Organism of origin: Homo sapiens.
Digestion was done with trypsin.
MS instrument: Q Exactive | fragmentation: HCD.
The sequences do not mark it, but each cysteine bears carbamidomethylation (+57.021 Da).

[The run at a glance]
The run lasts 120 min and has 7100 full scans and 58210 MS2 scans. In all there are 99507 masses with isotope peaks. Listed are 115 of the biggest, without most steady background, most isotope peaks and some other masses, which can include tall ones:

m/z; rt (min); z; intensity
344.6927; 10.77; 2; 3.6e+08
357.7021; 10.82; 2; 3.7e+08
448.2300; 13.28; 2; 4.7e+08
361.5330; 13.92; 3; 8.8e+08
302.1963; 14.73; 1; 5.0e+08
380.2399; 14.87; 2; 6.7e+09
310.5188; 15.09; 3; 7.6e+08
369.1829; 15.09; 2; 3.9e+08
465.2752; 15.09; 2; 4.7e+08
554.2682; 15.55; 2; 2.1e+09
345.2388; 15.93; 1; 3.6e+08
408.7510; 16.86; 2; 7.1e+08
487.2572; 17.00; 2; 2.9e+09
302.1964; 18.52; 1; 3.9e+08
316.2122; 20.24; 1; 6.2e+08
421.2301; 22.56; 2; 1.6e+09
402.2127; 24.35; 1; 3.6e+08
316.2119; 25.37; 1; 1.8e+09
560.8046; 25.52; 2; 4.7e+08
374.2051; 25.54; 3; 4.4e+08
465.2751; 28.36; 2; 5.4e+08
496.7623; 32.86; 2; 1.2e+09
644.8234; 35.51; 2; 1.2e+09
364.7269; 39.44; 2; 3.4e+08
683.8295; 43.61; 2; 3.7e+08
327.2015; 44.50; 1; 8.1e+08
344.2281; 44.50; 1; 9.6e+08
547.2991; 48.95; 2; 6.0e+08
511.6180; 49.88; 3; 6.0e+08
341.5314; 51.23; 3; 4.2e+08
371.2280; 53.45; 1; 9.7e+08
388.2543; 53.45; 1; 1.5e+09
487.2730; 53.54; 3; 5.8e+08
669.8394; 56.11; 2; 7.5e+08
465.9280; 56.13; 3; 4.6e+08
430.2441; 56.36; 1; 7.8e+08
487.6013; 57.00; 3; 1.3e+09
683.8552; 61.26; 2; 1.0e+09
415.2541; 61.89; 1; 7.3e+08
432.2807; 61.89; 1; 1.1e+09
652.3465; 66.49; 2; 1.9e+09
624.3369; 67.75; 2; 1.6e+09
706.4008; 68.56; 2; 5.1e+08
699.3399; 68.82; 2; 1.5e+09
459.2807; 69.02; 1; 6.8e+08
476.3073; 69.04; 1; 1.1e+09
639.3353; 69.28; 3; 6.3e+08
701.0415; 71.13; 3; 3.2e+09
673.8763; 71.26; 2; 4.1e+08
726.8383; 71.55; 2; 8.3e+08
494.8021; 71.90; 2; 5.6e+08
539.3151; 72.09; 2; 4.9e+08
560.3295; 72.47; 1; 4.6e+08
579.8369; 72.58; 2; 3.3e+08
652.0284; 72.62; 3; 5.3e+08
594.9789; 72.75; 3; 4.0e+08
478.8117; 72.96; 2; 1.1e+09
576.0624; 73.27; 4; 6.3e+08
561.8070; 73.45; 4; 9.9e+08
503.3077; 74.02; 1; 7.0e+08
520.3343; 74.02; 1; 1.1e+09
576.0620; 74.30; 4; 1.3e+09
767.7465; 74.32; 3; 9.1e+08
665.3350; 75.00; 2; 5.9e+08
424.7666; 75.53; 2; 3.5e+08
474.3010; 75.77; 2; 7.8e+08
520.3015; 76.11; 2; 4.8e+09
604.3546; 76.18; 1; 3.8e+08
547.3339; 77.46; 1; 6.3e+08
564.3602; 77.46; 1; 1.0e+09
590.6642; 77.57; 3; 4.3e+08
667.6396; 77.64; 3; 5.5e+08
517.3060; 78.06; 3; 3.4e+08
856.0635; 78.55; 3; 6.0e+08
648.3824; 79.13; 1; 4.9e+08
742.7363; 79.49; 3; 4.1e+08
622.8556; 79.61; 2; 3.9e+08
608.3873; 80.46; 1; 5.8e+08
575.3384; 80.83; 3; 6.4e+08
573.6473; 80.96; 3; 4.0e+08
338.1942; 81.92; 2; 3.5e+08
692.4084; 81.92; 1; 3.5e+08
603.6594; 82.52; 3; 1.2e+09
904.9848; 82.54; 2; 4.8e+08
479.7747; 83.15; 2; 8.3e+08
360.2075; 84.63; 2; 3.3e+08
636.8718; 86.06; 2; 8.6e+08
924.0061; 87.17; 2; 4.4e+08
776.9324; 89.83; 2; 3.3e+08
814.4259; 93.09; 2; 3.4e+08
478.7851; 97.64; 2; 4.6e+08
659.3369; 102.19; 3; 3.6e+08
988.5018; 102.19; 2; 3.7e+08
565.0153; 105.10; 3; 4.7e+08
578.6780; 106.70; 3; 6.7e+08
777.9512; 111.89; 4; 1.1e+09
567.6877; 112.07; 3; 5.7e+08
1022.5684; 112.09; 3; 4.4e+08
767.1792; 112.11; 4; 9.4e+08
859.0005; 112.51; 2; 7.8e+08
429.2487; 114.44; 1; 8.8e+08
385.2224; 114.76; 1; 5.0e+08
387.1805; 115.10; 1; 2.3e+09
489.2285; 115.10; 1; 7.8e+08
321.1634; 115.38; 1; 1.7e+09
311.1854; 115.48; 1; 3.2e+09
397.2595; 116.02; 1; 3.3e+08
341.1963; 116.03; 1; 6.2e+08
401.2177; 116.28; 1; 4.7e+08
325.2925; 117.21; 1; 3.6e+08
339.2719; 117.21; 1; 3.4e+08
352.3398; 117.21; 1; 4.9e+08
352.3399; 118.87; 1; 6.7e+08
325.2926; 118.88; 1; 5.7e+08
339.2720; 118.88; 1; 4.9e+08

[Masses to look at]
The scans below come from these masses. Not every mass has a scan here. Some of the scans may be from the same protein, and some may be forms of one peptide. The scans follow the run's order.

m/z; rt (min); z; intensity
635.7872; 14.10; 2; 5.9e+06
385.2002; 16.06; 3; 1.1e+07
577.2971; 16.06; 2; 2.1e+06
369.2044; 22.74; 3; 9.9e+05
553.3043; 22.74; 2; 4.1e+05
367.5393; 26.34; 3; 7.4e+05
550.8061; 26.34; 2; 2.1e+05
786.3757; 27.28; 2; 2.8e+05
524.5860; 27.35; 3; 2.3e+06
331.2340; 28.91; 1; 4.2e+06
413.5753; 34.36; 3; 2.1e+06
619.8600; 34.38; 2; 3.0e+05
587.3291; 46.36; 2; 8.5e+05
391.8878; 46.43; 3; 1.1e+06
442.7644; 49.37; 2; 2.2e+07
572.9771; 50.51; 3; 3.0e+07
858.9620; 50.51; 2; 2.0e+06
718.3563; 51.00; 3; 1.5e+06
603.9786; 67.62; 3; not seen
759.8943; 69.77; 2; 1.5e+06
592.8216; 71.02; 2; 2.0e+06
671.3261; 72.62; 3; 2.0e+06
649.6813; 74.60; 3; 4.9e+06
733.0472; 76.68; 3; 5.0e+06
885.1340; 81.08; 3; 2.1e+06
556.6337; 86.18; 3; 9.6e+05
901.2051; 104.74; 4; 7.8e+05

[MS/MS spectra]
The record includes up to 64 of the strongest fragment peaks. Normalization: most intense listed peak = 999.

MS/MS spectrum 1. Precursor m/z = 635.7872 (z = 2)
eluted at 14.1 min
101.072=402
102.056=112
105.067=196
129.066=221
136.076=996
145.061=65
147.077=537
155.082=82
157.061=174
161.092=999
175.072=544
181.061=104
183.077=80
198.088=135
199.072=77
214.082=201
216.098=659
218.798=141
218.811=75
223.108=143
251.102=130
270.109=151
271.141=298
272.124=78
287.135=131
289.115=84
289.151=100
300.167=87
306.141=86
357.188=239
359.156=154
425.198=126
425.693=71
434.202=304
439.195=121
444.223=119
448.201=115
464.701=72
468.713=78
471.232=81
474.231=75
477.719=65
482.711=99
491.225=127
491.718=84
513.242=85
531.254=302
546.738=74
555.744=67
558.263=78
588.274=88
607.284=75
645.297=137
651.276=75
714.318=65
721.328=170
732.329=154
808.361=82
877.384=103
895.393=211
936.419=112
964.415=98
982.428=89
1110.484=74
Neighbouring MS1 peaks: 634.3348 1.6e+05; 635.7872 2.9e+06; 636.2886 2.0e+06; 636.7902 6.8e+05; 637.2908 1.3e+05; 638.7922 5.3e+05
Explained peaks: 161.092 y2 +AA | 289.151 y3 +Q | 175.072 b2 +SS | 289.115 b4 +GG | 531.254 b5 +K(+114.04) | 588.274 b6 +G | 645.297 b7 +G | 732.329 b8 +S | 895.393 b9 +Y | 448.201 b9^2 | 982.428 b10 +S | 491.718 b10^2 | 1110.484 b11 +Q | 555.744 b11^2 | 271.141 y3-H2O | 272.124 y3-NH3 | 359.156 y4-NH3 | 157.061 b2-H2O | 214.082 b3-H2O | 513.242 b5-H2O | 714.318 b8-H2O | 877.384 b9-H2O | 439.195 b9-H2O^2 | 964.415 b10-H2O | 482.711 b10-H2O^2 | 546.738 b11-H2O^2 | 147.077 a2 | 145.061 int SG | 198.088 int SQ-H2O | 216.098 int SQ | 223.108 int SY-CO | 251.102 int SY | 287.135 int SQA | 300.167 int GK(+114.04) | 357.188 int GGK(+114.04) | 444.223 int SGGK(+114.04) | 101.072 imm. Q | 136.076 imm. Y
Top candidate: SSGGK(+114.04)GGSYSQAA (0.99)

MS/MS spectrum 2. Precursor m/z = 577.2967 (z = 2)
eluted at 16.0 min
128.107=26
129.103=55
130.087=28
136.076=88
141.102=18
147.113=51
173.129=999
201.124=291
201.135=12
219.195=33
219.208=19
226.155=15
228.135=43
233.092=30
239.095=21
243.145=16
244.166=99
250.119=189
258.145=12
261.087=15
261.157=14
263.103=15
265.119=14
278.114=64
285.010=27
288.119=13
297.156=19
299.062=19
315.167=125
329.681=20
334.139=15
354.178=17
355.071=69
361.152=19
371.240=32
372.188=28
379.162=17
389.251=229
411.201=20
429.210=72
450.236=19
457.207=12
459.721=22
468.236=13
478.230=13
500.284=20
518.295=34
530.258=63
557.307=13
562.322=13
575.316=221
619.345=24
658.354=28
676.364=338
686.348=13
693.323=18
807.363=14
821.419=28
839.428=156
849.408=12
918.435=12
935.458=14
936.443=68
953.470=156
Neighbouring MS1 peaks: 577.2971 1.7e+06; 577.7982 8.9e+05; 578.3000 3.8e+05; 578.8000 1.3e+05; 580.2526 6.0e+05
Explained peaks: 147.113 y1 +K | 389.251 y2 +K(+114.04) | 518.295 y3 +E | 575.316 y4 +G | 676.364 y5 +T | 839.428 y6 +Y | 953.470 y7 +N | 201.124 b2 +SL | 315.167 b3 +N | 478.230 b4 +Y | 129.103 y1-H2O | 130.087 y1-NH3 | 371.240 y2-H2O | 500.284 y3-H2O | 557.307 y4-H2O | 658.354 y5-H2O | 329.681 y5-H2O^2 | 821.419 y6-H2O | 935.458 y7-H2O | 936.443 y7-NH3 | 468.236 y7-H2O^2 | 297.156 b3-H2O | 173.129 a2 | 450.236 a4 | 228.135 int LN | 250.119 int NY-CO | 265.119 int YT | 278.114 int NY | 288.119 int TGE | 354.178 int EK(+114.04)-H2O | 361.152 int NYT-H2O | 372.188 int EK(+114.04) | 379.162 int NYT | 411.201 int GEK(+114.04)-H2O | 429.210 int GEK(+114.04) | 530.258 int TGEK(+114.04) | 136.076 imm. Y
Top candidate: SLNYTGEK(+114.04)K (0.99)

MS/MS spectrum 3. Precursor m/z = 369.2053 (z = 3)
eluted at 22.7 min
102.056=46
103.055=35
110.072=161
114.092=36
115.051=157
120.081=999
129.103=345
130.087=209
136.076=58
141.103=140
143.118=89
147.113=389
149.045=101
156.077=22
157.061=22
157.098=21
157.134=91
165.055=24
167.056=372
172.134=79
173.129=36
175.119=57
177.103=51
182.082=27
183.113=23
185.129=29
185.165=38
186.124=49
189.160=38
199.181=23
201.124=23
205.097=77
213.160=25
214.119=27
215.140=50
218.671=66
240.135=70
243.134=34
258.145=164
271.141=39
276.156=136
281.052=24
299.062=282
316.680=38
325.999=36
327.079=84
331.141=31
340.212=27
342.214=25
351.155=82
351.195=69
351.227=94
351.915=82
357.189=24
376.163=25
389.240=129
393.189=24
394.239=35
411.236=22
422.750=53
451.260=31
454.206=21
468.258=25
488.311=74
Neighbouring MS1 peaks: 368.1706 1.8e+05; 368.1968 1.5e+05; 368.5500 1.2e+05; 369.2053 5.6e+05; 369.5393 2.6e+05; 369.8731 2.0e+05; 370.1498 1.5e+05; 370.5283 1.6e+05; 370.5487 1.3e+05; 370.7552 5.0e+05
Explained peaks: 147.113 y1 +K | 276.156 y2 +E | 389.240 y3 +I | 488.311 y4 +V | 422.750 y6^2 +NK(+114.04) | 451.260 y7^2 +G | 205.097 b2 +FG | 376.163 b4 +GN | 129.103 y1-H2O | 130.087 y1-NH3 | 258.145 y2-H2O | 177.103 a2 | 115.051 int GG | 185.165 int VI-CO | 213.160 int VI | 215.140 int IE-CO | 243.134 int IE | 342.214 int K(+114.04)V | 357.189 int NK(+114.04) | 102.056 imm. E | 120.081 imm. F
Top candidate: FGGNK(+114.04)VIEK (0.99)

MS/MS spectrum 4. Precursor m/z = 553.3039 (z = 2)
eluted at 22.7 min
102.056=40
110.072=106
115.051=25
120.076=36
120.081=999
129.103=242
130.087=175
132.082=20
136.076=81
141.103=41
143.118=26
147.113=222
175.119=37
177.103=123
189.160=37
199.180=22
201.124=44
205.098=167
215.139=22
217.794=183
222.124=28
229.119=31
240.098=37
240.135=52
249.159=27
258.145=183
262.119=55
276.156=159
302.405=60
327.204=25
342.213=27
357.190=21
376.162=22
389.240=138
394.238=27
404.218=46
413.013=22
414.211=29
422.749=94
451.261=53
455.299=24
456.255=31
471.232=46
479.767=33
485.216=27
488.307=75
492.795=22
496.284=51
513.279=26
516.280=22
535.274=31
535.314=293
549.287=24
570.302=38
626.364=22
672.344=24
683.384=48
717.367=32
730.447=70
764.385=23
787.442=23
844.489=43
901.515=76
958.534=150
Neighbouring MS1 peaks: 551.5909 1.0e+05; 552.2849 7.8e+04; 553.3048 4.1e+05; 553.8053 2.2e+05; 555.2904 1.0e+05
Same neutral mass as scan 3, at another charge and at about the same time. Shared peaks include scan 3's b2, b4, y1, y2, y3, y4, y6^2 and y7^2.
Explained peaks: 147.113 y1 +K | 276.156 y2 +E | 389.240 y3 +I | 488.307 y4 +V | 730.447 y5 +K(+114.04) | 844.489 y6 +N | 422.749 y6^2 | 901.515 y7 +G | 451.261 y7^2 | 958.534 y8 +G | 479.767 y8^2 | 205.098 b2 +FG | 262.119 b3 +G | 376.162 b4 +N | 717.367 b6 +K(+114.04)V | 129.103 y1-H2O | 130.087 y1-NH3 | 258.145 y2-H2O | 177.103 a2 | 115.051 int GG | 342.213 int K(+114.04)V | 357.190 int NK(+114.04) | 414.211 int GNK(+114.04) | 455.299 int K(+114.04)VI | 456.255 int NK(+114.04)V | 471.232 int GGNK(+114.04) | 513.279 int GNK(+114.04)V | 102.056 imm. E | 120.081 imm. F
Top candidate: FGGNK(+114.04)VIEK (0.99)

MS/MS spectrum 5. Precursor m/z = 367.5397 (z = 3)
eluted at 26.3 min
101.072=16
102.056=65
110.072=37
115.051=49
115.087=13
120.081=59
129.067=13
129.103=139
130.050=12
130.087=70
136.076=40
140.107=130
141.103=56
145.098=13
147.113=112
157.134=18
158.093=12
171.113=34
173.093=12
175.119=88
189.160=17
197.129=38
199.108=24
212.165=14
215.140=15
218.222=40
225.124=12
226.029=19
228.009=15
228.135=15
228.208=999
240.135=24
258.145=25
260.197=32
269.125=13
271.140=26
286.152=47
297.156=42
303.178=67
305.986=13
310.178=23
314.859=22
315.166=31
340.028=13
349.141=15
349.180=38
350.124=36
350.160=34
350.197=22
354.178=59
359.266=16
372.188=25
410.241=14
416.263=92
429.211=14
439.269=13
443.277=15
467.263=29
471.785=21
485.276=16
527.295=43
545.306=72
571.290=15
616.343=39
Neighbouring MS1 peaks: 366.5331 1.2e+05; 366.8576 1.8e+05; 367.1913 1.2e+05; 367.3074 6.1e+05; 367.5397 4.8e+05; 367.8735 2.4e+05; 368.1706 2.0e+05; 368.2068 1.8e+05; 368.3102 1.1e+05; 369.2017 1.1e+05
Explained peaks: 175.119 y1 +R | 303.178 y2 +Q | 416.263 y3 +L | 545.306 y4 +E | 616.343 y5 +A | 372.188 b2 +EK(+114.04) | 485.276 b3 +L | 158.093 y1-NH3 | 286.152 y2-NH3 | 527.295 y4-H2O | 354.178 b2-H2O | 467.263 b3-H2O | 102.056 a1 | 101.072 imm. Q
Top candidate: EK(+114.04)LAELQR (0.99)

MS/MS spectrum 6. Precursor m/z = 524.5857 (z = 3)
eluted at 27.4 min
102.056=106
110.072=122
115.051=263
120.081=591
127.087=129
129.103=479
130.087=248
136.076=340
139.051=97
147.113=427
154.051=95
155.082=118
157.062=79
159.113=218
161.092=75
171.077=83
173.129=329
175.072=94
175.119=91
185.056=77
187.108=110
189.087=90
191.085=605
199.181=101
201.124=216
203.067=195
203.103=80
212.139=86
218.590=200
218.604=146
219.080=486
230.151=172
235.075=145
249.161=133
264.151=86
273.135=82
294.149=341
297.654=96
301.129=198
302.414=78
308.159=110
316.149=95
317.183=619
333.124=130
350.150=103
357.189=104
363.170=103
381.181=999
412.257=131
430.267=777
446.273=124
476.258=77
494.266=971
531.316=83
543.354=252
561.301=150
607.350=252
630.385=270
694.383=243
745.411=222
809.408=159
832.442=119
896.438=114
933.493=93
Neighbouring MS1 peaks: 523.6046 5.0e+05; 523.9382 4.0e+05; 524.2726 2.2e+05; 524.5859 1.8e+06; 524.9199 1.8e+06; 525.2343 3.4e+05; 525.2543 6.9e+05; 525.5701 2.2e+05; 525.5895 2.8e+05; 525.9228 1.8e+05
Explained peaks: 147.113 y1 +K | 294.149 y2 +M(+15.99) | 381.181 y3 +S | 494.266 y4 +L | 607.350 y5 +L | 694.383 y6 +S | 809.408 y7 +D | 896.438 y8 +S | 219.080 b2 +M(+15.99)A | 333.124 b3 +N | 129.103 y1-H2O | 130.087 y1-NH3 | 230.151 y2-CH4SO | 317.183 y3-CH4SO | 363.170 y3-H2O | 430.267 y4-CH4SO | 476.258 y4-H2O | 543.354 y5-CH4SO | 630.385 y6-CH4SO | 745.411 y7-CH4SO | 832.442 y8-CH4SO | 933.493 y9-CH4SO | 155.082 b2-CH4SO | 191.085 a2 | 316.149 int DSL
Top candidate: M(+15.99)ANK(+114.04)TSDSLLSM(+15.99)K (0.99)

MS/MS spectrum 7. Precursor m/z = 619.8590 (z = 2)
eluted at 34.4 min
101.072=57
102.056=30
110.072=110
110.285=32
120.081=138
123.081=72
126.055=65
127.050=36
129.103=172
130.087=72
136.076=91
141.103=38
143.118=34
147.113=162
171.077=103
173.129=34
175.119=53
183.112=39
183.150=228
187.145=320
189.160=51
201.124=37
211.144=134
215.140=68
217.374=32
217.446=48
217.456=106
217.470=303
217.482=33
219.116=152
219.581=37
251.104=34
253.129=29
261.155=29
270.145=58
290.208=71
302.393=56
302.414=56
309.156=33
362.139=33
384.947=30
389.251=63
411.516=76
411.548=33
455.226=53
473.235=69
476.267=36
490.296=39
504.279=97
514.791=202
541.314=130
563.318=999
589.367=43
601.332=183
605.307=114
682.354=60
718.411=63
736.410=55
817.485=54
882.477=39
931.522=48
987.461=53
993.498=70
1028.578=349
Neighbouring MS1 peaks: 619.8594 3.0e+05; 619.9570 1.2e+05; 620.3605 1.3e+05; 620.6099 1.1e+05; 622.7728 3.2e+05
Explained peaks: 147.113 y1 +K | 589.367 y4 +K(+114.04)SI | 718.411 y5 +E | 817.485 y6 +V | 931.522 y7 +N | 1028.578 y8 +P | 514.791 y8^2 | 563.318 y9^2 +P | 211.144 b2 +IP | 129.103 y1-H2O | 130.087 y1-NH3 | 504.279 b5-NH3 | 183.150 a2 | 309.156 int PPN | 682.354 int PNVEK(+114.04) | 102.056 imm. E
Top candidate: IPPNVEK(+114.04)SIK (0.99)

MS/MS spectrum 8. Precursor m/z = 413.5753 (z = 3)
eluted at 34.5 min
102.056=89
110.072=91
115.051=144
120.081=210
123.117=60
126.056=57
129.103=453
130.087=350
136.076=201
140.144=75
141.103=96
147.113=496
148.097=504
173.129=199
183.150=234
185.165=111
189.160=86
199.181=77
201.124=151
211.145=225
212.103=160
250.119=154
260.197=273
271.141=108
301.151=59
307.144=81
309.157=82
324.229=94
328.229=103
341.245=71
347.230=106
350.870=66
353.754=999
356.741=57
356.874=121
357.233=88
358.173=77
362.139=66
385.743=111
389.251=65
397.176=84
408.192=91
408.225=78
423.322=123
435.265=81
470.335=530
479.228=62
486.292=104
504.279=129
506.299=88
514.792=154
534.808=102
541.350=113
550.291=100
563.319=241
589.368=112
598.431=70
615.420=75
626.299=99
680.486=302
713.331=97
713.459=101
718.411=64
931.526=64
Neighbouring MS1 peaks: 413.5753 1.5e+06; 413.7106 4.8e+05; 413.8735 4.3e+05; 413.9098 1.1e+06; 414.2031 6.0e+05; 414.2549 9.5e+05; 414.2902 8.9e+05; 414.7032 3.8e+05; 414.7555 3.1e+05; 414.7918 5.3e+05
Same neutral mass as scan 7, in a different charge state and at about the same time. The peaks in common include scan 7's b2, y1, y4, y5, y7, y8^2 and y9^2.
Explained peaks: 147.113 y1 +K | 260.197 y2 +I | 347.230 y3 +S | 589.368 y4 +K(+114.04) | 718.411 y5 +E | 931.526 y7 +NV | 514.792 y8^2 +P | 563.319 y9^2 +P | 211.145 b2 +IP | 129.103 y1-H2O | 130.087 y1-NH3 | 504.279 b5-NH3 | 183.150 a2 | 309.157 int PPN | 408.225 int PPNV | 102.056 imm. E
Top candidate: IPPNVEK(+114.04)SIK (0.99)

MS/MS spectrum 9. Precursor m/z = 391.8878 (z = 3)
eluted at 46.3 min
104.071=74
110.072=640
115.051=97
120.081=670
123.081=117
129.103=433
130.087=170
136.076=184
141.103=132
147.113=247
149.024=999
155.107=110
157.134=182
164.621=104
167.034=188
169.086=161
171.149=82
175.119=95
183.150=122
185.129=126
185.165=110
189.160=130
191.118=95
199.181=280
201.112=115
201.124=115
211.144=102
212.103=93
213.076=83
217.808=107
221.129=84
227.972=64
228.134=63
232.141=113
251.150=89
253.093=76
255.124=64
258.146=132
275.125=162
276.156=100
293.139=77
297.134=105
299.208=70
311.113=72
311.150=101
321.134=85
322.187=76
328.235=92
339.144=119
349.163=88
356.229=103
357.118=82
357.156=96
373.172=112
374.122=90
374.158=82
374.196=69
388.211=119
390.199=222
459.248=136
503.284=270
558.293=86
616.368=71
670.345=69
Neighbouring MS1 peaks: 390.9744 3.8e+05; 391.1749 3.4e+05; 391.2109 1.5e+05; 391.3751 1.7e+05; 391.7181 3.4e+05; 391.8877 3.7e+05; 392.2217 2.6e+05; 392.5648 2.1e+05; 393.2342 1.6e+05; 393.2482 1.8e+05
Explained peaks: 147.113 y1 +K | 276.156 y2 +E | 390.199 y3 +N | 503.284 y4 +L | 616.368 y5 +I | 356.229 b2 +K(+114.04)L | 558.293 b4 +SD | 129.103 y1-H2O | 130.087 y1-NH3 | 258.146 y2-H2O | 373.172 y3-NH3 | 328.235 a2
Top candidate: K(+114.04)LSDILNEK (0.99)

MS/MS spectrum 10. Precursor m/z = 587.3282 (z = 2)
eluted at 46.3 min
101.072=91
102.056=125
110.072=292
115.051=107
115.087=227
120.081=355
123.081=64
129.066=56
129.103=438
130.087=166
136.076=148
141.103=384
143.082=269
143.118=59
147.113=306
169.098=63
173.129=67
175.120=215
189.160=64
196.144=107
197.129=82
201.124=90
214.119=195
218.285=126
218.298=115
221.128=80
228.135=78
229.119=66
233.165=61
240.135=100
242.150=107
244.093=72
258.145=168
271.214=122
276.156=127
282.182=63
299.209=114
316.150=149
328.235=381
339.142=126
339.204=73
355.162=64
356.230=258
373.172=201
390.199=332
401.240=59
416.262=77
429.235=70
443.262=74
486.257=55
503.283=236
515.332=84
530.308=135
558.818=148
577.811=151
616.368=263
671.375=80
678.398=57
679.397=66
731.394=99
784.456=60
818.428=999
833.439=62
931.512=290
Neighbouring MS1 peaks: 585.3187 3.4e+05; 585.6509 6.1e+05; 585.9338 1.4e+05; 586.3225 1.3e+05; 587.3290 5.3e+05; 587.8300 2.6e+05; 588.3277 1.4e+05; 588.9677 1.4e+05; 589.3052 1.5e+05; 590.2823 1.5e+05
Same neutral mass as scan 9, in a different charge state and at about the same time. Shared peaks include scan 9's b2, y1, y2, y3, y4 and y5.
Explained peaks: 147.113 y1 +K | 276.156 y2 +E | 390.199 y3 +N | 503.283 y4 +L | 616.368 y5 +I | 731.394 y6 +D | 818.428 y7 +S | 931.512 y8 +L | 356.230 b2 +K(+114.04)L | 443.262 b3 +S | 671.375 b5 +DI | 784.456 b6 +L | 129.103 y1-H2O | 130.087 y1-NH3 | 258.145 y2-H2O | 373.172 y3-NH3 | 486.257 y4-NH3 | 339.204 b2-NH3 | 328.235 a2 | 173.129 int LS-CO | 201.124 int LS | 228.135 int LN | 229.119 int DI | 244.093 int NE | 316.150 int LSD | 429.235 int LSDI | 102.056 imm. E
Top candidate: K(+114.04)LSDILNEK (0.99)

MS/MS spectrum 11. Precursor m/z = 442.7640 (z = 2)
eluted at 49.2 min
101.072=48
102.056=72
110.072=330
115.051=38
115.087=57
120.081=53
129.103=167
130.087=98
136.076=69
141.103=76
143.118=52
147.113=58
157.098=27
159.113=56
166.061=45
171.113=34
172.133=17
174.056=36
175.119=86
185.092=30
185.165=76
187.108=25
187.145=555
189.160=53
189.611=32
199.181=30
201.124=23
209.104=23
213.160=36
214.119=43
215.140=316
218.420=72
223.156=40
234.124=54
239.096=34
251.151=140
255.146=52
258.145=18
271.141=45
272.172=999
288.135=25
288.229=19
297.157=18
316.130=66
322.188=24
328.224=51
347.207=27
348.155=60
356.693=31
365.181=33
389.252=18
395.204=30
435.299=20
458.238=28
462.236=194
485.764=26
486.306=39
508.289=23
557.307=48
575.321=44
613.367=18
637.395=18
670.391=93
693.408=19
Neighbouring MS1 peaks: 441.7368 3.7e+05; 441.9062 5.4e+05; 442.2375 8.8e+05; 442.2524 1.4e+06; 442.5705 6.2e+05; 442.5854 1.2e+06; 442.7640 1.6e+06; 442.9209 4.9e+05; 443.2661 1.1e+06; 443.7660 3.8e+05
Explained peaks: 175.119 y1 +R | 272.172 y2 +P | 458.238 y4 +AD | 557.307 y5 +V | 670.391 y6 +L | 215.140 b2 +TL | 328.224 b3 +L | 255.146 y2-NH3 | 187.145 a2 | 143.118 int VA-CO | 171.113 int VA | 185.165 int LV-CO | 213.160 int LV
Top candidate: TLLVADPR (0.65)

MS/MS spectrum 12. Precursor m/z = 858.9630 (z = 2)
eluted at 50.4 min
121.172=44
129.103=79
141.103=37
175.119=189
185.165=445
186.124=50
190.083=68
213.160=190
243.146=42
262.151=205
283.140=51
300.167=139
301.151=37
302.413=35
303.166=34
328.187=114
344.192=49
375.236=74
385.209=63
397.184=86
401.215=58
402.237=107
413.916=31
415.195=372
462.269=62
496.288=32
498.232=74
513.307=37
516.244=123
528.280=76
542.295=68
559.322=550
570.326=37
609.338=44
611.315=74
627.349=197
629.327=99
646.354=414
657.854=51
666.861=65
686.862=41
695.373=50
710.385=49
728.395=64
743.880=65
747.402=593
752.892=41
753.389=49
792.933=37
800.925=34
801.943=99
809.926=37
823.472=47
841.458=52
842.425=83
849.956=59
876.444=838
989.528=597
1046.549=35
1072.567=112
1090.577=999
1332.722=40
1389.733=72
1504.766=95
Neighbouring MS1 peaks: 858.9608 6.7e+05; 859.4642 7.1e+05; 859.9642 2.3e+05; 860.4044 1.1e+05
Explained peaks: 175.119 y1 +R | 262.151 y2 +S | 375.236 y3 +L | 462.269 y4 +S | 559.322 y5 +P | 646.354 y6 +S | 747.402 y7 +T | 876.444 y8 +E | 989.528 y9 +I | 1090.577 y10 +T | 1332.722 y11 +K(+114.04) | 666.861 y11^2 | 1389.733 y12 +G | 695.373 y12^2 | 1504.766 y13 +D | 752.892 y13^2 | 213.160 b2 +VL | 328.187 b3 +D | 385.209 b4 +G | 627.349 b5 +K(+114.04) | 728.395 b6 +T | 542.295 y5-NH3 | 629.327 y6-NH3 | 1072.567 y10-H2O | 657.854 y11-H2O^2 | 686.862 y12-NH3^2 | 743.880 y13-H2O^2 | 609.338 b5-H2O | 710.385 b6-H2O | 823.472 b7-H2O | 185.165 a2 | 849.956 p-H2O^2 | 300.167 int GK(+114.04) | 344.192 int K(+114.04)T | 401.215 int GK(+114.04)T | 415.195 int DGK(+114.04) | 516.244 int DGK(+114.04)T | 528.280 int LDGK(+114.04) | 753.389 y13^2 isotope
Top candidate: VLDGK(+114.04)TIETSPSLSR (0.99)

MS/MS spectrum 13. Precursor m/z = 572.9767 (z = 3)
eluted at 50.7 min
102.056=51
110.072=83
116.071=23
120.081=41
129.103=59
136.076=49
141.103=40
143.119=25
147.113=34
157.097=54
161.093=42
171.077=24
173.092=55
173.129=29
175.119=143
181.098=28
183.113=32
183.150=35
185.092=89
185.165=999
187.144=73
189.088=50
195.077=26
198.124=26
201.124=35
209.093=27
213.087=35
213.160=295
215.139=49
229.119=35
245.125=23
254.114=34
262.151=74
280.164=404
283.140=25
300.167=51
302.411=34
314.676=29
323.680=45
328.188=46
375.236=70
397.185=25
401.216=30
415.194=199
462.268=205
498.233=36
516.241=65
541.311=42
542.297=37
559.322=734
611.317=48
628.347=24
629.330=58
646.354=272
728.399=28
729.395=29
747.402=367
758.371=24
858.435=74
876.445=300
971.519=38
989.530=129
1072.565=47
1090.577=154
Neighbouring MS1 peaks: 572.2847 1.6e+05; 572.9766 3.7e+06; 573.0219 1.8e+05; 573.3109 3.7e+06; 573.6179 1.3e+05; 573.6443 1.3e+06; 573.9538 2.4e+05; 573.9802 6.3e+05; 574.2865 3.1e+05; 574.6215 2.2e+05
Same neutral mass as scan 12, at another charge and at about the same time. Recurring here: scan 12's y3, y4, y5, y6, y7, y8, y9 and y10.
Explained peaks: 175.119 y1 +R | 262.151 y2 +S | 375.236 y3 +L | 462.268 y4 +S | 559.322 y5 +P | 280.164 y5^2 | 646.354 y6 +S | 323.680 y6^2 | 747.402 y7 +T | 876.445 y8 +E | 989.530 y9 +I | 1090.577 y10 +T | 213.160 b2 +VL | 328.188 b3 +D | 728.399 b6 +GK(+114.04)T | 245.125 y2-NH3 | 541.311 y5-H2O | 542.297 y5-NH3 | 628.347 y6-H2O | 629.330 y6-NH3 | 314.676 y6-H2O^2 | 729.395 y7-H2O | 858.435 y8-H2O | 971.519 y9-H2O | 1072.565 y10-H2O | 185.165 a2 | 157.097 int SP-CO | 161.093 int TS-CO | 171.077 int TS-H2O | 173.129 int SL-CO | 183.113 int SL-H2O | 185.092 int SP | 187.144 int TI-CO | 189.088 int TS | 201.124 int SL | 215.139 int TI | 229.119 int LD | 300.167 int GK(+114.04) | 401.216 int GK(+114.04)T | 415.194 int DGK(+114.04) | 516.241 int DGK(+114.04)T | 102.056 imm. E
Top candidate: VLDGK(+114.04)TIETSPSLSR (0.99)

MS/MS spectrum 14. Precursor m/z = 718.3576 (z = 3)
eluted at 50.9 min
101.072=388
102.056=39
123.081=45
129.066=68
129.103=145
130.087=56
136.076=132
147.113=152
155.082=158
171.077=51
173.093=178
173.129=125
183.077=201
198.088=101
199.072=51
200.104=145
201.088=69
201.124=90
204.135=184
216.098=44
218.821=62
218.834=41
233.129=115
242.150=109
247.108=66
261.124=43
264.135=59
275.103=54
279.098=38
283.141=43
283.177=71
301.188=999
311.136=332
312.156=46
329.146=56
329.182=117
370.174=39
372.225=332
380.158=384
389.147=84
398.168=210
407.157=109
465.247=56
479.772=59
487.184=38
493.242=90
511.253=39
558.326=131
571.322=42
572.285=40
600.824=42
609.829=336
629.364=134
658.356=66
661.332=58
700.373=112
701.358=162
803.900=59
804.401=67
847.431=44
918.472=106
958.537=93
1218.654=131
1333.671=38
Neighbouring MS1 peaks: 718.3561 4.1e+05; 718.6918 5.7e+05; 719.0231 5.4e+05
Explained peaks: 147.113 y1 +K | 204.135 y2 +G | 301.188 y3 +P | 372.225 y4 +A | 558.326 y6 +SV | 629.364 y7 +A | 958.537 y9 +SK(+114.04) | 479.772 y9^2 | 1218.654 y11 +PY | 609.829 y11^2 | 1333.671 y12 +D | 201.088 b2 +EA | 329.146 b3 +Q | 129.103 y1-H2O | 130.087 y1-NH3 | 283.177 y3-H2O | 600.824 y11-H2O^2 | 803.900 y14-H2O^2 | 183.077 b2-H2O | 311.136 b3-H2O | 398.168 b4-H2O | 511.253 b5-H2O | 102.056 a1 | 173.093 a2 | 155.082 int PG | 173.129 int SI-CO | 198.088 int QS-H2O | 200.104 int AQ | 201.124 int SI | 216.098 int QS | 233.129 int PY-CO | 242.150 int IQ | 261.124 int PY | 279.098 int YD | 329.182 int QSI | 407.157 int QYD | 493.242 int YSK(+114.04) | 661.332 int PYSK(+114.04)A | 101.072 imm. Q | 136.076 imm. Y | 804.401 y14-H2O^2 isotope
Top candidate: EAQSIQYDPYSK(+114.04)ASVAPGK (0.99)

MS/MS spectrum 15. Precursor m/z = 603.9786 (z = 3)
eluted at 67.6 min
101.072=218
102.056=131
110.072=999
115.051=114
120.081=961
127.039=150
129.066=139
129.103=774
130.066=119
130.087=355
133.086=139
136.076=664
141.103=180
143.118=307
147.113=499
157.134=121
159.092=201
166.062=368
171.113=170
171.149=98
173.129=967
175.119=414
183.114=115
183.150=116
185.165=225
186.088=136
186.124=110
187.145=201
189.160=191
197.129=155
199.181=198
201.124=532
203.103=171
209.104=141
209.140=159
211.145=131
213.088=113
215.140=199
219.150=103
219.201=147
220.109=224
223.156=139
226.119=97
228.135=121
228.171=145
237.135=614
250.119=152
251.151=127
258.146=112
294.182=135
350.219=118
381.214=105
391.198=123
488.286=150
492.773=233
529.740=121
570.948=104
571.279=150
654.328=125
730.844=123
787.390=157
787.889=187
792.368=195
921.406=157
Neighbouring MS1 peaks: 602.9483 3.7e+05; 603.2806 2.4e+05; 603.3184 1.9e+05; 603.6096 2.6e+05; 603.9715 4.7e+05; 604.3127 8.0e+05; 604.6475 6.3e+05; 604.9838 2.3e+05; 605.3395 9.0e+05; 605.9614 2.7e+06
Explained peaks: no ion series assigned
Top candidate: none found

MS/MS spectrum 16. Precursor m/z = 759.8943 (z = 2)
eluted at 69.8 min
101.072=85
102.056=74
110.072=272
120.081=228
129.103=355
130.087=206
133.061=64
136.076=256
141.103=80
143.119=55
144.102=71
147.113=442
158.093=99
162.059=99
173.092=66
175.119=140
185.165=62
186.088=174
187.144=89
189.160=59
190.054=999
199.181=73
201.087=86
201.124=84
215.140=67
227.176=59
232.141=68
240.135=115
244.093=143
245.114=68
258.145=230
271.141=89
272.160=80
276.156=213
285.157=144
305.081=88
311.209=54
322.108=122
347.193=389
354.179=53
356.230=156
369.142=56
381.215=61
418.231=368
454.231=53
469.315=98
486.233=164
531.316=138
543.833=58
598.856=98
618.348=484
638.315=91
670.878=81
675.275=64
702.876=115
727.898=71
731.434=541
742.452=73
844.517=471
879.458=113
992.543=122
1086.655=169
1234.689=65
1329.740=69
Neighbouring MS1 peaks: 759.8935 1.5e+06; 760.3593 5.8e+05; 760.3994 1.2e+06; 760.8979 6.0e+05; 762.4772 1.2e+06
Explained peaks: 147.113 y1 +K | 276.156 y2 +E | 347.193 y3 +A | 418.231 y4 +A | 531.316 y5 +L | 618.348 y6 +S | 731.434 y7 +L | 844.517 y8 +I | 1086.655 y9 +K(+114.04) | 543.833 y9^2 | 1329.740 y11 +DQ | 190.054 b1 +(+42.01)-M(+15.99) | 305.081 b2 +D | 675.275 b4 +QK(+114.04) | 129.103 y1-H2O | 130.087 y1-NH3 | 258.145 y2-H2O | 598.856 y10-H2O^2 | 369.142 b3-CH4SO | 486.233 b7-NH3^2 | 162.059 a1 | 727.898 p-CH4SO^2 | 173.092 int AE-CO | 199.181 int IL-CO | 201.087 int AE | 201.124 int LS | 227.176 int IL | 244.093 int DQ | 272.160 int SLA | 356.230 int K(+114.04)I | 469.315 int K(+114.04)IL | 101.072 imm. Q | 102.056 imm. E
Top candidate: (+42.01)-M(+15.99)DQK(+114.04)ILSLAAEK (0.99)

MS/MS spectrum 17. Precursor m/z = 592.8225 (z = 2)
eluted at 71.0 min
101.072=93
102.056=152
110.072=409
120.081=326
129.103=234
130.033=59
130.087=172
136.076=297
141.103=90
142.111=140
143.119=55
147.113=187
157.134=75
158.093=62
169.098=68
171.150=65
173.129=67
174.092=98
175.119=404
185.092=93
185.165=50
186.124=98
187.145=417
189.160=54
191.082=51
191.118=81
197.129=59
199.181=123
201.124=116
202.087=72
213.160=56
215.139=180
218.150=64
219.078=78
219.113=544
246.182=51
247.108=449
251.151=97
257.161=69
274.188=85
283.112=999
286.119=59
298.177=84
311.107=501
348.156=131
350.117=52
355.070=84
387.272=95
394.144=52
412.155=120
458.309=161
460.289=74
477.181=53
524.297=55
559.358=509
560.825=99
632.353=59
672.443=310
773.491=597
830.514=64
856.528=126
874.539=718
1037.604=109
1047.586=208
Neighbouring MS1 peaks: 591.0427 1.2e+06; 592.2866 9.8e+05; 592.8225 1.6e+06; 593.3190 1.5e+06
Explained peaks: 175.119 y1 +R | 274.188 y2 +V | 387.272 y3 +L | 458.309 y4 +A | 559.358 y5 +T | 672.443 y6 +L | 773.491 y7 +T | 874.539 y8 +T | 1037.604 y9 +Y | 311.107 b2 +M(+15.99)Y | 412.155 b3 +T | 158.093 y1-NH3 | 257.161 y2-NH3 | 856.528 y8-H2O | 247.108 b2-CH4SO | 348.156 b3-CH4SO | 394.144 b3-H2O | 283.112 a2 | 560.825 p-CH4SO^2 | 185.165 int LV-CO | 187.145 int TL-CO | 197.129 int TL-H2O | 213.160 int LV | 215.139 int TL | 136.076 imm. Y
Top candidate: M(+15.99)YTTLTALVR (0.99)

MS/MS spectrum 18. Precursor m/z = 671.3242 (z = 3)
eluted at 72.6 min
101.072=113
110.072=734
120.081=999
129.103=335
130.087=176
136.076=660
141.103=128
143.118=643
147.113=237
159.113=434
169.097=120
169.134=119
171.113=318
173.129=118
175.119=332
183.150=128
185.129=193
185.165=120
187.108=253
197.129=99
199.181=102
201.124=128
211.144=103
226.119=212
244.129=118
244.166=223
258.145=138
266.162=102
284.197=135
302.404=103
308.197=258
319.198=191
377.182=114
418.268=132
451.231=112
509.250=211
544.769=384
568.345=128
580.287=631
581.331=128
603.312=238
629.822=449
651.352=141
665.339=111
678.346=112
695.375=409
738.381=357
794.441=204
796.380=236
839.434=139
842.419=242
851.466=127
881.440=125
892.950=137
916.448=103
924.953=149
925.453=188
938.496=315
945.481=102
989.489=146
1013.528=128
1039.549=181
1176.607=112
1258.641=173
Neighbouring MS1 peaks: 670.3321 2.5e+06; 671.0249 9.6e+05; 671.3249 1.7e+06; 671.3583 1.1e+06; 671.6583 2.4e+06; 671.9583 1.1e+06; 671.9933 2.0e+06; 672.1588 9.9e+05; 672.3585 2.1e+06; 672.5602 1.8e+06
Explained peaks: 175.119 y1 +R | 451.231 y3 +FE | 226.119 y3^2 | 651.352 y5 +SL | 738.381 y6 +S | 851.466 y7 +I | 938.496 y8 +S | 1039.549 y9 +T | 1176.607 y10 +H | 187.108 b2 +VS | 244.129 b3 +G | 580.287 y10-NH3^2 | 169.097 b2-H2O | 159.113 a2 | 258.145 int SGL | 110.072 imm. H | 120.081 imm. F
Top candidate: VSGLM(+15.99)M(+15.99)ANHTSISSLFER (0.99)

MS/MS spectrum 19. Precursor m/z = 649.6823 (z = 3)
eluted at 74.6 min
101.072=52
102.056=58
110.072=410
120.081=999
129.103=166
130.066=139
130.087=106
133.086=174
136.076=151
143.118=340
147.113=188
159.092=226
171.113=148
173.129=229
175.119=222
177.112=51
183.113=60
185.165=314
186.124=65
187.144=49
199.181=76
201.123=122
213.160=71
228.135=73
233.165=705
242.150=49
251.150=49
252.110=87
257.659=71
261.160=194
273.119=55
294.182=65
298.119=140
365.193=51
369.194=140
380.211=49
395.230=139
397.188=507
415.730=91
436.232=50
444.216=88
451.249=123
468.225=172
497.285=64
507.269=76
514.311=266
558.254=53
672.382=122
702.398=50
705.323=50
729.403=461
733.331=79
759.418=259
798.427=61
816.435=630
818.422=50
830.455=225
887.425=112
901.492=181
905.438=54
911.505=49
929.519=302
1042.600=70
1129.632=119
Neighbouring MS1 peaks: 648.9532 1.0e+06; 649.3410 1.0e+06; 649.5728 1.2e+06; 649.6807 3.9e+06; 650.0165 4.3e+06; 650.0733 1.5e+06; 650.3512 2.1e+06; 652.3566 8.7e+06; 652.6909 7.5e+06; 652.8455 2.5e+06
Explained peaks: 175.119 y1 +R | 514.311 y3 +PK(+114.04) | 257.659 y3^2 | 672.382 y5 +GT | 729.403 y6 +G | 816.435 y7 +S | 929.519 y8 +L | 1042.600 y9 +I | 1129.632 y10 +S | 261.160 b2 +FL | 705.323 b7 | 905.438 b9 +LS | 497.285 y3-NH3 | 798.427 y7-H2O | 911.505 y8-H2O | 887.425 b9-H2O | 233.165 a2 | 143.118 int LG-CO | 171.113 int LG | 173.129 int LS-CO | 183.113 int LS-H2O | 201.123 int LS | 228.135 int NL | 273.119 int SAN | 120.081 imm. F
Top candidate: FLGDSANLSILSGGTPK(+114.04)R (0.99)

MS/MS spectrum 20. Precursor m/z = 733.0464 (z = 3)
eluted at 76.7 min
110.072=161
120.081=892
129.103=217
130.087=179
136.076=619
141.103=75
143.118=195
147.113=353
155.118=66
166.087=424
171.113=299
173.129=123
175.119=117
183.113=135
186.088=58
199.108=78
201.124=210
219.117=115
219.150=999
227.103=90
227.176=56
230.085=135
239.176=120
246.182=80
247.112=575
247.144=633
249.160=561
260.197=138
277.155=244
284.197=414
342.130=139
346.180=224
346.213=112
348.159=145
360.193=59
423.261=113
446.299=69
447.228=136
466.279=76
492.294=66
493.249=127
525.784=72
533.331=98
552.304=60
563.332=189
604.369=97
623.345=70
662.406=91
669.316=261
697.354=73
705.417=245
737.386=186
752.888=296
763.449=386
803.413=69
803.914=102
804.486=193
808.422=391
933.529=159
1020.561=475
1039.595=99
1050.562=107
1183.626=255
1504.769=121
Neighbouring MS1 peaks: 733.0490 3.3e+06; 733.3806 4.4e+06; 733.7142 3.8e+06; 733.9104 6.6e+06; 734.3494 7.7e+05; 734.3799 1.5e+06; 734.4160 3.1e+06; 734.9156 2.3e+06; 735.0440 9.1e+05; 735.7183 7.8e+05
Explained peaks: 147.113 y1 +K | 260.197 y2 +I | 423.261 y3 +Y | 552.304 y4 +E | 623.345 y5 +A | 737.386 y6 +N | 808.422 y7 +A | 1050.562 y8 +K(+114.04) | 525.784 y8^2 | 1504.769 y12 | 752.888 y12^2 | 803.413 y13^2 +T | 247.144 b2 +FV | 346.213 b3 +V | 493.249 b4 +M(+15.99) | 129.103 y1-H2O | 130.087 y1-NH3 | 360.193 y6-H2O^2 | 219.150 a2 | 171.113 int TP-CO | 173.129 int VT-CO | 183.113 int VT-H2O | 186.088 int AN | 199.108 int TP | 201.124 int VT | 219.117 int VM(+15.99)-CO | 227.103 int PE | 247.112 int VM(+15.99) | 249.160 int YI-CO | 277.155 int YI | 342.130 int PED | 346.180 int VVM(+15.99) | 348.159 int M(+15.99)VT | 447.228 int VM(+15.99)VT | 697.354 int PEDLK(+114.04) | 120.081 imm. F | 136.076 imm. Y | 803.914 y13^2 isotope
Top candidate: FVVM(+15.99)VTPEDLK(+114.04)ANAEYIK (0.99)

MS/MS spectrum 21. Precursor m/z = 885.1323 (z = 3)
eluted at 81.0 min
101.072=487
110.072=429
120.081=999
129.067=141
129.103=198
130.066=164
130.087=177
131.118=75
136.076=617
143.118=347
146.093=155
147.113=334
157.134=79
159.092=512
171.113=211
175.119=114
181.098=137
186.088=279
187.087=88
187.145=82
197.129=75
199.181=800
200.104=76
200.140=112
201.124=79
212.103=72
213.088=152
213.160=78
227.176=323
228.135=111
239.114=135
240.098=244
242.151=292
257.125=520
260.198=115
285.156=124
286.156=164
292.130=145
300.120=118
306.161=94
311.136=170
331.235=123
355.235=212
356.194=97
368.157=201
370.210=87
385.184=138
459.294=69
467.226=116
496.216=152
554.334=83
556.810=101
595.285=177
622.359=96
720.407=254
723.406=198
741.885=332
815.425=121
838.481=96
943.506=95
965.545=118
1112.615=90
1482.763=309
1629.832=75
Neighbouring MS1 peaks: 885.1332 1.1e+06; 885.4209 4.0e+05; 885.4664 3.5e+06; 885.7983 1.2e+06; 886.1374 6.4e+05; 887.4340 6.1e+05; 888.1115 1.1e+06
Explained peaks: 147.113 y1 +K | 260.198 y2 +I | 331.235 y3 +A | 459.294 y4 +Q | 622.359 y5 +Y | 723.406 y6 +T | 965.545 y7 +K(+114.04) | 1112.615 y8 +F | 556.810 y8^2 | 1482.763 y12 | 741.885 y12^2 | 1629.832 y13 +F | 815.425 y13^2 | 227.176 b2 +II | 355.235 b3 +Q | 554.334 b5 +QA | 838.481 b8 +GQV | 129.103 y1-H2O | 130.087 y1-NH3 | 199.181 a2 | 129.067 int AG | 186.088 int GQ | 200.104 int QA | 200.140 int QV-CO | 213.088 int PD | 228.135 int QV | 242.151 int IQ | 257.125 int QQ | 285.156 int GQV | 286.156 int VW | 292.130 int YQ | 300.120 int PDS | 356.194 int AGQV | 370.210 int IQQ | 385.184 int QQAG | 101.072 imm. Q | 120.081 imm. F | 136.076 imm. Y | 159.092 imm. W
Top candidate: IIQQAGQVWFPDSAFK(+114.04)TYQAIK (0.99)

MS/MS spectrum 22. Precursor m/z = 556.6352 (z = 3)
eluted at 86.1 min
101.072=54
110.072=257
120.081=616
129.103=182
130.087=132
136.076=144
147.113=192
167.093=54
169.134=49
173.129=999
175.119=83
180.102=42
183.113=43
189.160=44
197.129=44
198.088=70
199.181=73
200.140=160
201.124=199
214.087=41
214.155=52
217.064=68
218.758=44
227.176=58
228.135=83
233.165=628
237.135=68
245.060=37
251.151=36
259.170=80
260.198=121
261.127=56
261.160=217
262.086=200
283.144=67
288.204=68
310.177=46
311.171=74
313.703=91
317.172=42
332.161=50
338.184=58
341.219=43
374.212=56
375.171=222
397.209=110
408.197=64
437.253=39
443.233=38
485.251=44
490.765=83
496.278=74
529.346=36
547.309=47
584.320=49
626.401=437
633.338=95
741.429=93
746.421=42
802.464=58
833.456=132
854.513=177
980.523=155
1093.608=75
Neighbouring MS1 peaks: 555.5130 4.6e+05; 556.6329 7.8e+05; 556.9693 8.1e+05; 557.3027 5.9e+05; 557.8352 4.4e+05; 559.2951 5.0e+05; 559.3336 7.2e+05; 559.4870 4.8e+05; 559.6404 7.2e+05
Explained peaks: 147.113 y1 +K | 310.177 y2 +Y | 397.209 y3 +S | 496.278 y4 +V | 633.338 y5 +H | 317.172 y5^2 | 746.421 y6 +L | 833.456 y7 +S | 980.523 y8 +F | 490.765 y8^2 | 1093.608 y9 +L | 547.309 y9^2 | 201.124 b2 +SL | 129.103 y1-H2O | 130.087 y1-NH3 | 183.113 b2-H2O | 173.129 a2 | 199.181 int LL-CO | 200.140 int NL-CO | 227.176 int LL | 228.135 int NL | 233.165 int LF-CO | 237.135 int HV | 251.151 int LH | 261.127 int LM(+15.99) | 261.160 int LF | 262.086 int M(+15.99)N | 338.184 int SLH | 341.219 int NLL | 375.171 int LM(+15.99)N | 437.253 int SLHV | 485.251 int FSLH | 110.072 imm. H | 120.081 imm. F | 136.076 imm. Y
Top candidate: SLM(+15.99)NLLFSLHVSYK (0.99)

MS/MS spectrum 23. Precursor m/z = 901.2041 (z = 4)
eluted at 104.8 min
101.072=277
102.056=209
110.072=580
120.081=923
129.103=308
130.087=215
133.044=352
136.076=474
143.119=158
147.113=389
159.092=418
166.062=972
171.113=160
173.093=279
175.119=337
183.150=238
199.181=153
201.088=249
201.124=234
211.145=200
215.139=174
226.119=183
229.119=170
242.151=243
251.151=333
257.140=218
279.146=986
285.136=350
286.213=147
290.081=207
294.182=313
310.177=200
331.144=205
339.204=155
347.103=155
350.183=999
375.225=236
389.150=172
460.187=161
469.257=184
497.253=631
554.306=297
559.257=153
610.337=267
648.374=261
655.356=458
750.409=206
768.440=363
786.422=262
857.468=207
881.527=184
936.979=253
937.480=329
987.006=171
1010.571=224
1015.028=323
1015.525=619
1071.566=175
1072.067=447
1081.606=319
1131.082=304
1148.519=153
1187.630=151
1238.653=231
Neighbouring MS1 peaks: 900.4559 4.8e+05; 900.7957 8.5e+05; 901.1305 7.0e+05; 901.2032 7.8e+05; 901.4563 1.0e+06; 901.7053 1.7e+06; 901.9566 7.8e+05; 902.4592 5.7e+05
Explained peaks: 147.113 y1 +K | 375.225 y3 +VE | 750.409 y6 +EFV | 1015.525 y25^3 | 129.103 y1-H2O | 130.087 y1-NH3 | 786.422 y14-NH3^2 | 101.072 imm. Q | 102.056 imm. E | 120.081 imm. F | 136.076 imm. Y | 159.092 imm. W
Top candidate: WDQQYVIQLTSM(+15.99)FK(+114.04)DVPLTAEEVEFVVEK (0.40); or WDQQYVIQLTSM(+15.99)FKDVPLTAEEVEFVVEK(+114.04) (0.10); or TASYDEHFRPEKLREWPEPESVSLMEVLAR (0.05)
Probable co-eluting peptide: LGCEVLGVSVDSQFTHLAWINTPR/3 at m/z 900.46, with 171.113 b2 | 175.119 y1 | 331.144 b3 | 460.187 b4 | 559.257 b5 | 857.468 y7

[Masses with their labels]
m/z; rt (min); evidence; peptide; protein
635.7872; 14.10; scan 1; SSGGK(+114.04)GGSYSQAA; HLA-B
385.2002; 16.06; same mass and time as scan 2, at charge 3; SLNYTGEK(+114.04)K; FANCI
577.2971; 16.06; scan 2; SLNYTGEK(+114.04)K; FANCI
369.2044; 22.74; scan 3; FGGNK(+114.04)VIEK; ACACA
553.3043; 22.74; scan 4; FGGNK(+114.04)VIEK; ACACA
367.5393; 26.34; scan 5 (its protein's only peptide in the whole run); EK(+114.04)LAELQR; ZBED4 (rests on one peptide)
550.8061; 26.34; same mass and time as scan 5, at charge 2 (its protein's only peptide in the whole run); EK(+114.04)LAELQR; ZBED4 (rests on one peptide)
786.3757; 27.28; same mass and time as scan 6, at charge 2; M(+15.99)ANK(+114.04)TSDSLLSM(+15.99)K; FANCI
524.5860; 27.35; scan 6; M(+15.99)ANK(+114.04)TSDSLLSM(+15.99)K; FANCI
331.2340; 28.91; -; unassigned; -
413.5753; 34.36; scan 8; IPPNVEK(+114.04)SIK; ACACA
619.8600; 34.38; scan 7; IPPNVEK(+114.04)SIK; ACACA
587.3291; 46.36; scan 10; K(+114.04)LSDILNEK; FANCI
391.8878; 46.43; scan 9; K(+114.04)LSDILNEK; FANCI
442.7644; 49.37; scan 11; TLLVADPR (uncertain); RPS16, if the peptide is right
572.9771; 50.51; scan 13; VLDGK(+114.04)TIETSPSLSR; FANCI
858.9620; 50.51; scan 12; VLDGK(+114.04)TIETSPSLSR; FANCI
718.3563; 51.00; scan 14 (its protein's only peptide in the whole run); EAQSIQYDPYSK(+114.04)ASVAPGK; HYLS1 (rests on one peptide)
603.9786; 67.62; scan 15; unassigned; -
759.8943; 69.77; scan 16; (+42.01)-M(+15.99)DQK(+114.04)ILSLAAEK; FANCI
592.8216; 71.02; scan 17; M(+15.99)YTTLTALVR; FANCI
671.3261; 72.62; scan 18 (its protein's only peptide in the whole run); VSGLM(+15.99)M(+15.99)ANHTSISSLFER; TUBG1 (rests on one peptide)
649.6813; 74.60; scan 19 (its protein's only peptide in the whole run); FLGDSANLSILSGGTPK(+114.04)R; CDC25C (rests on one peptide)
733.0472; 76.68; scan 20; FVVM(+15.99)VTPEDLK(+114.04)ANAEYIK; ACACA (or a close relative)
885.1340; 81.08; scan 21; IIQQAGQVWFPDSAFK(+114.04)TYQAIK; ACACA
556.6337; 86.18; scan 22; SLM(+15.99)NLLFSLHVSYK; FANCI
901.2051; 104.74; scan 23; WDQQYVIQLTSM(+15.99)FK(+114.04)DVPLTAEEVEFVVEK (only a guess); FANCI, if the peptide is right

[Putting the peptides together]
- Scans 2, 6, 9, 10, 12, 13, 16, 17 and 22: 7 peptides of Fanconi anemia group I protein (FANCI, Q9NVI1). These scans cover residues 1-12, 398-412, 780-788, 796-808, 1027-1040, 1169-1178 and 1222-1230 of its 1328 residues. Scan 23 may belong here too.
- Scans 3, 4, 7, 8, 20 and 21: 4 peptides of Acetyl-CoA carboxylase 1 (ACACA, Q13085). These scans cover residues 112-120, 153-170, 910-919 and 2010-2031 of its 2346 residues. 1 of the peptides could also come from a close relative.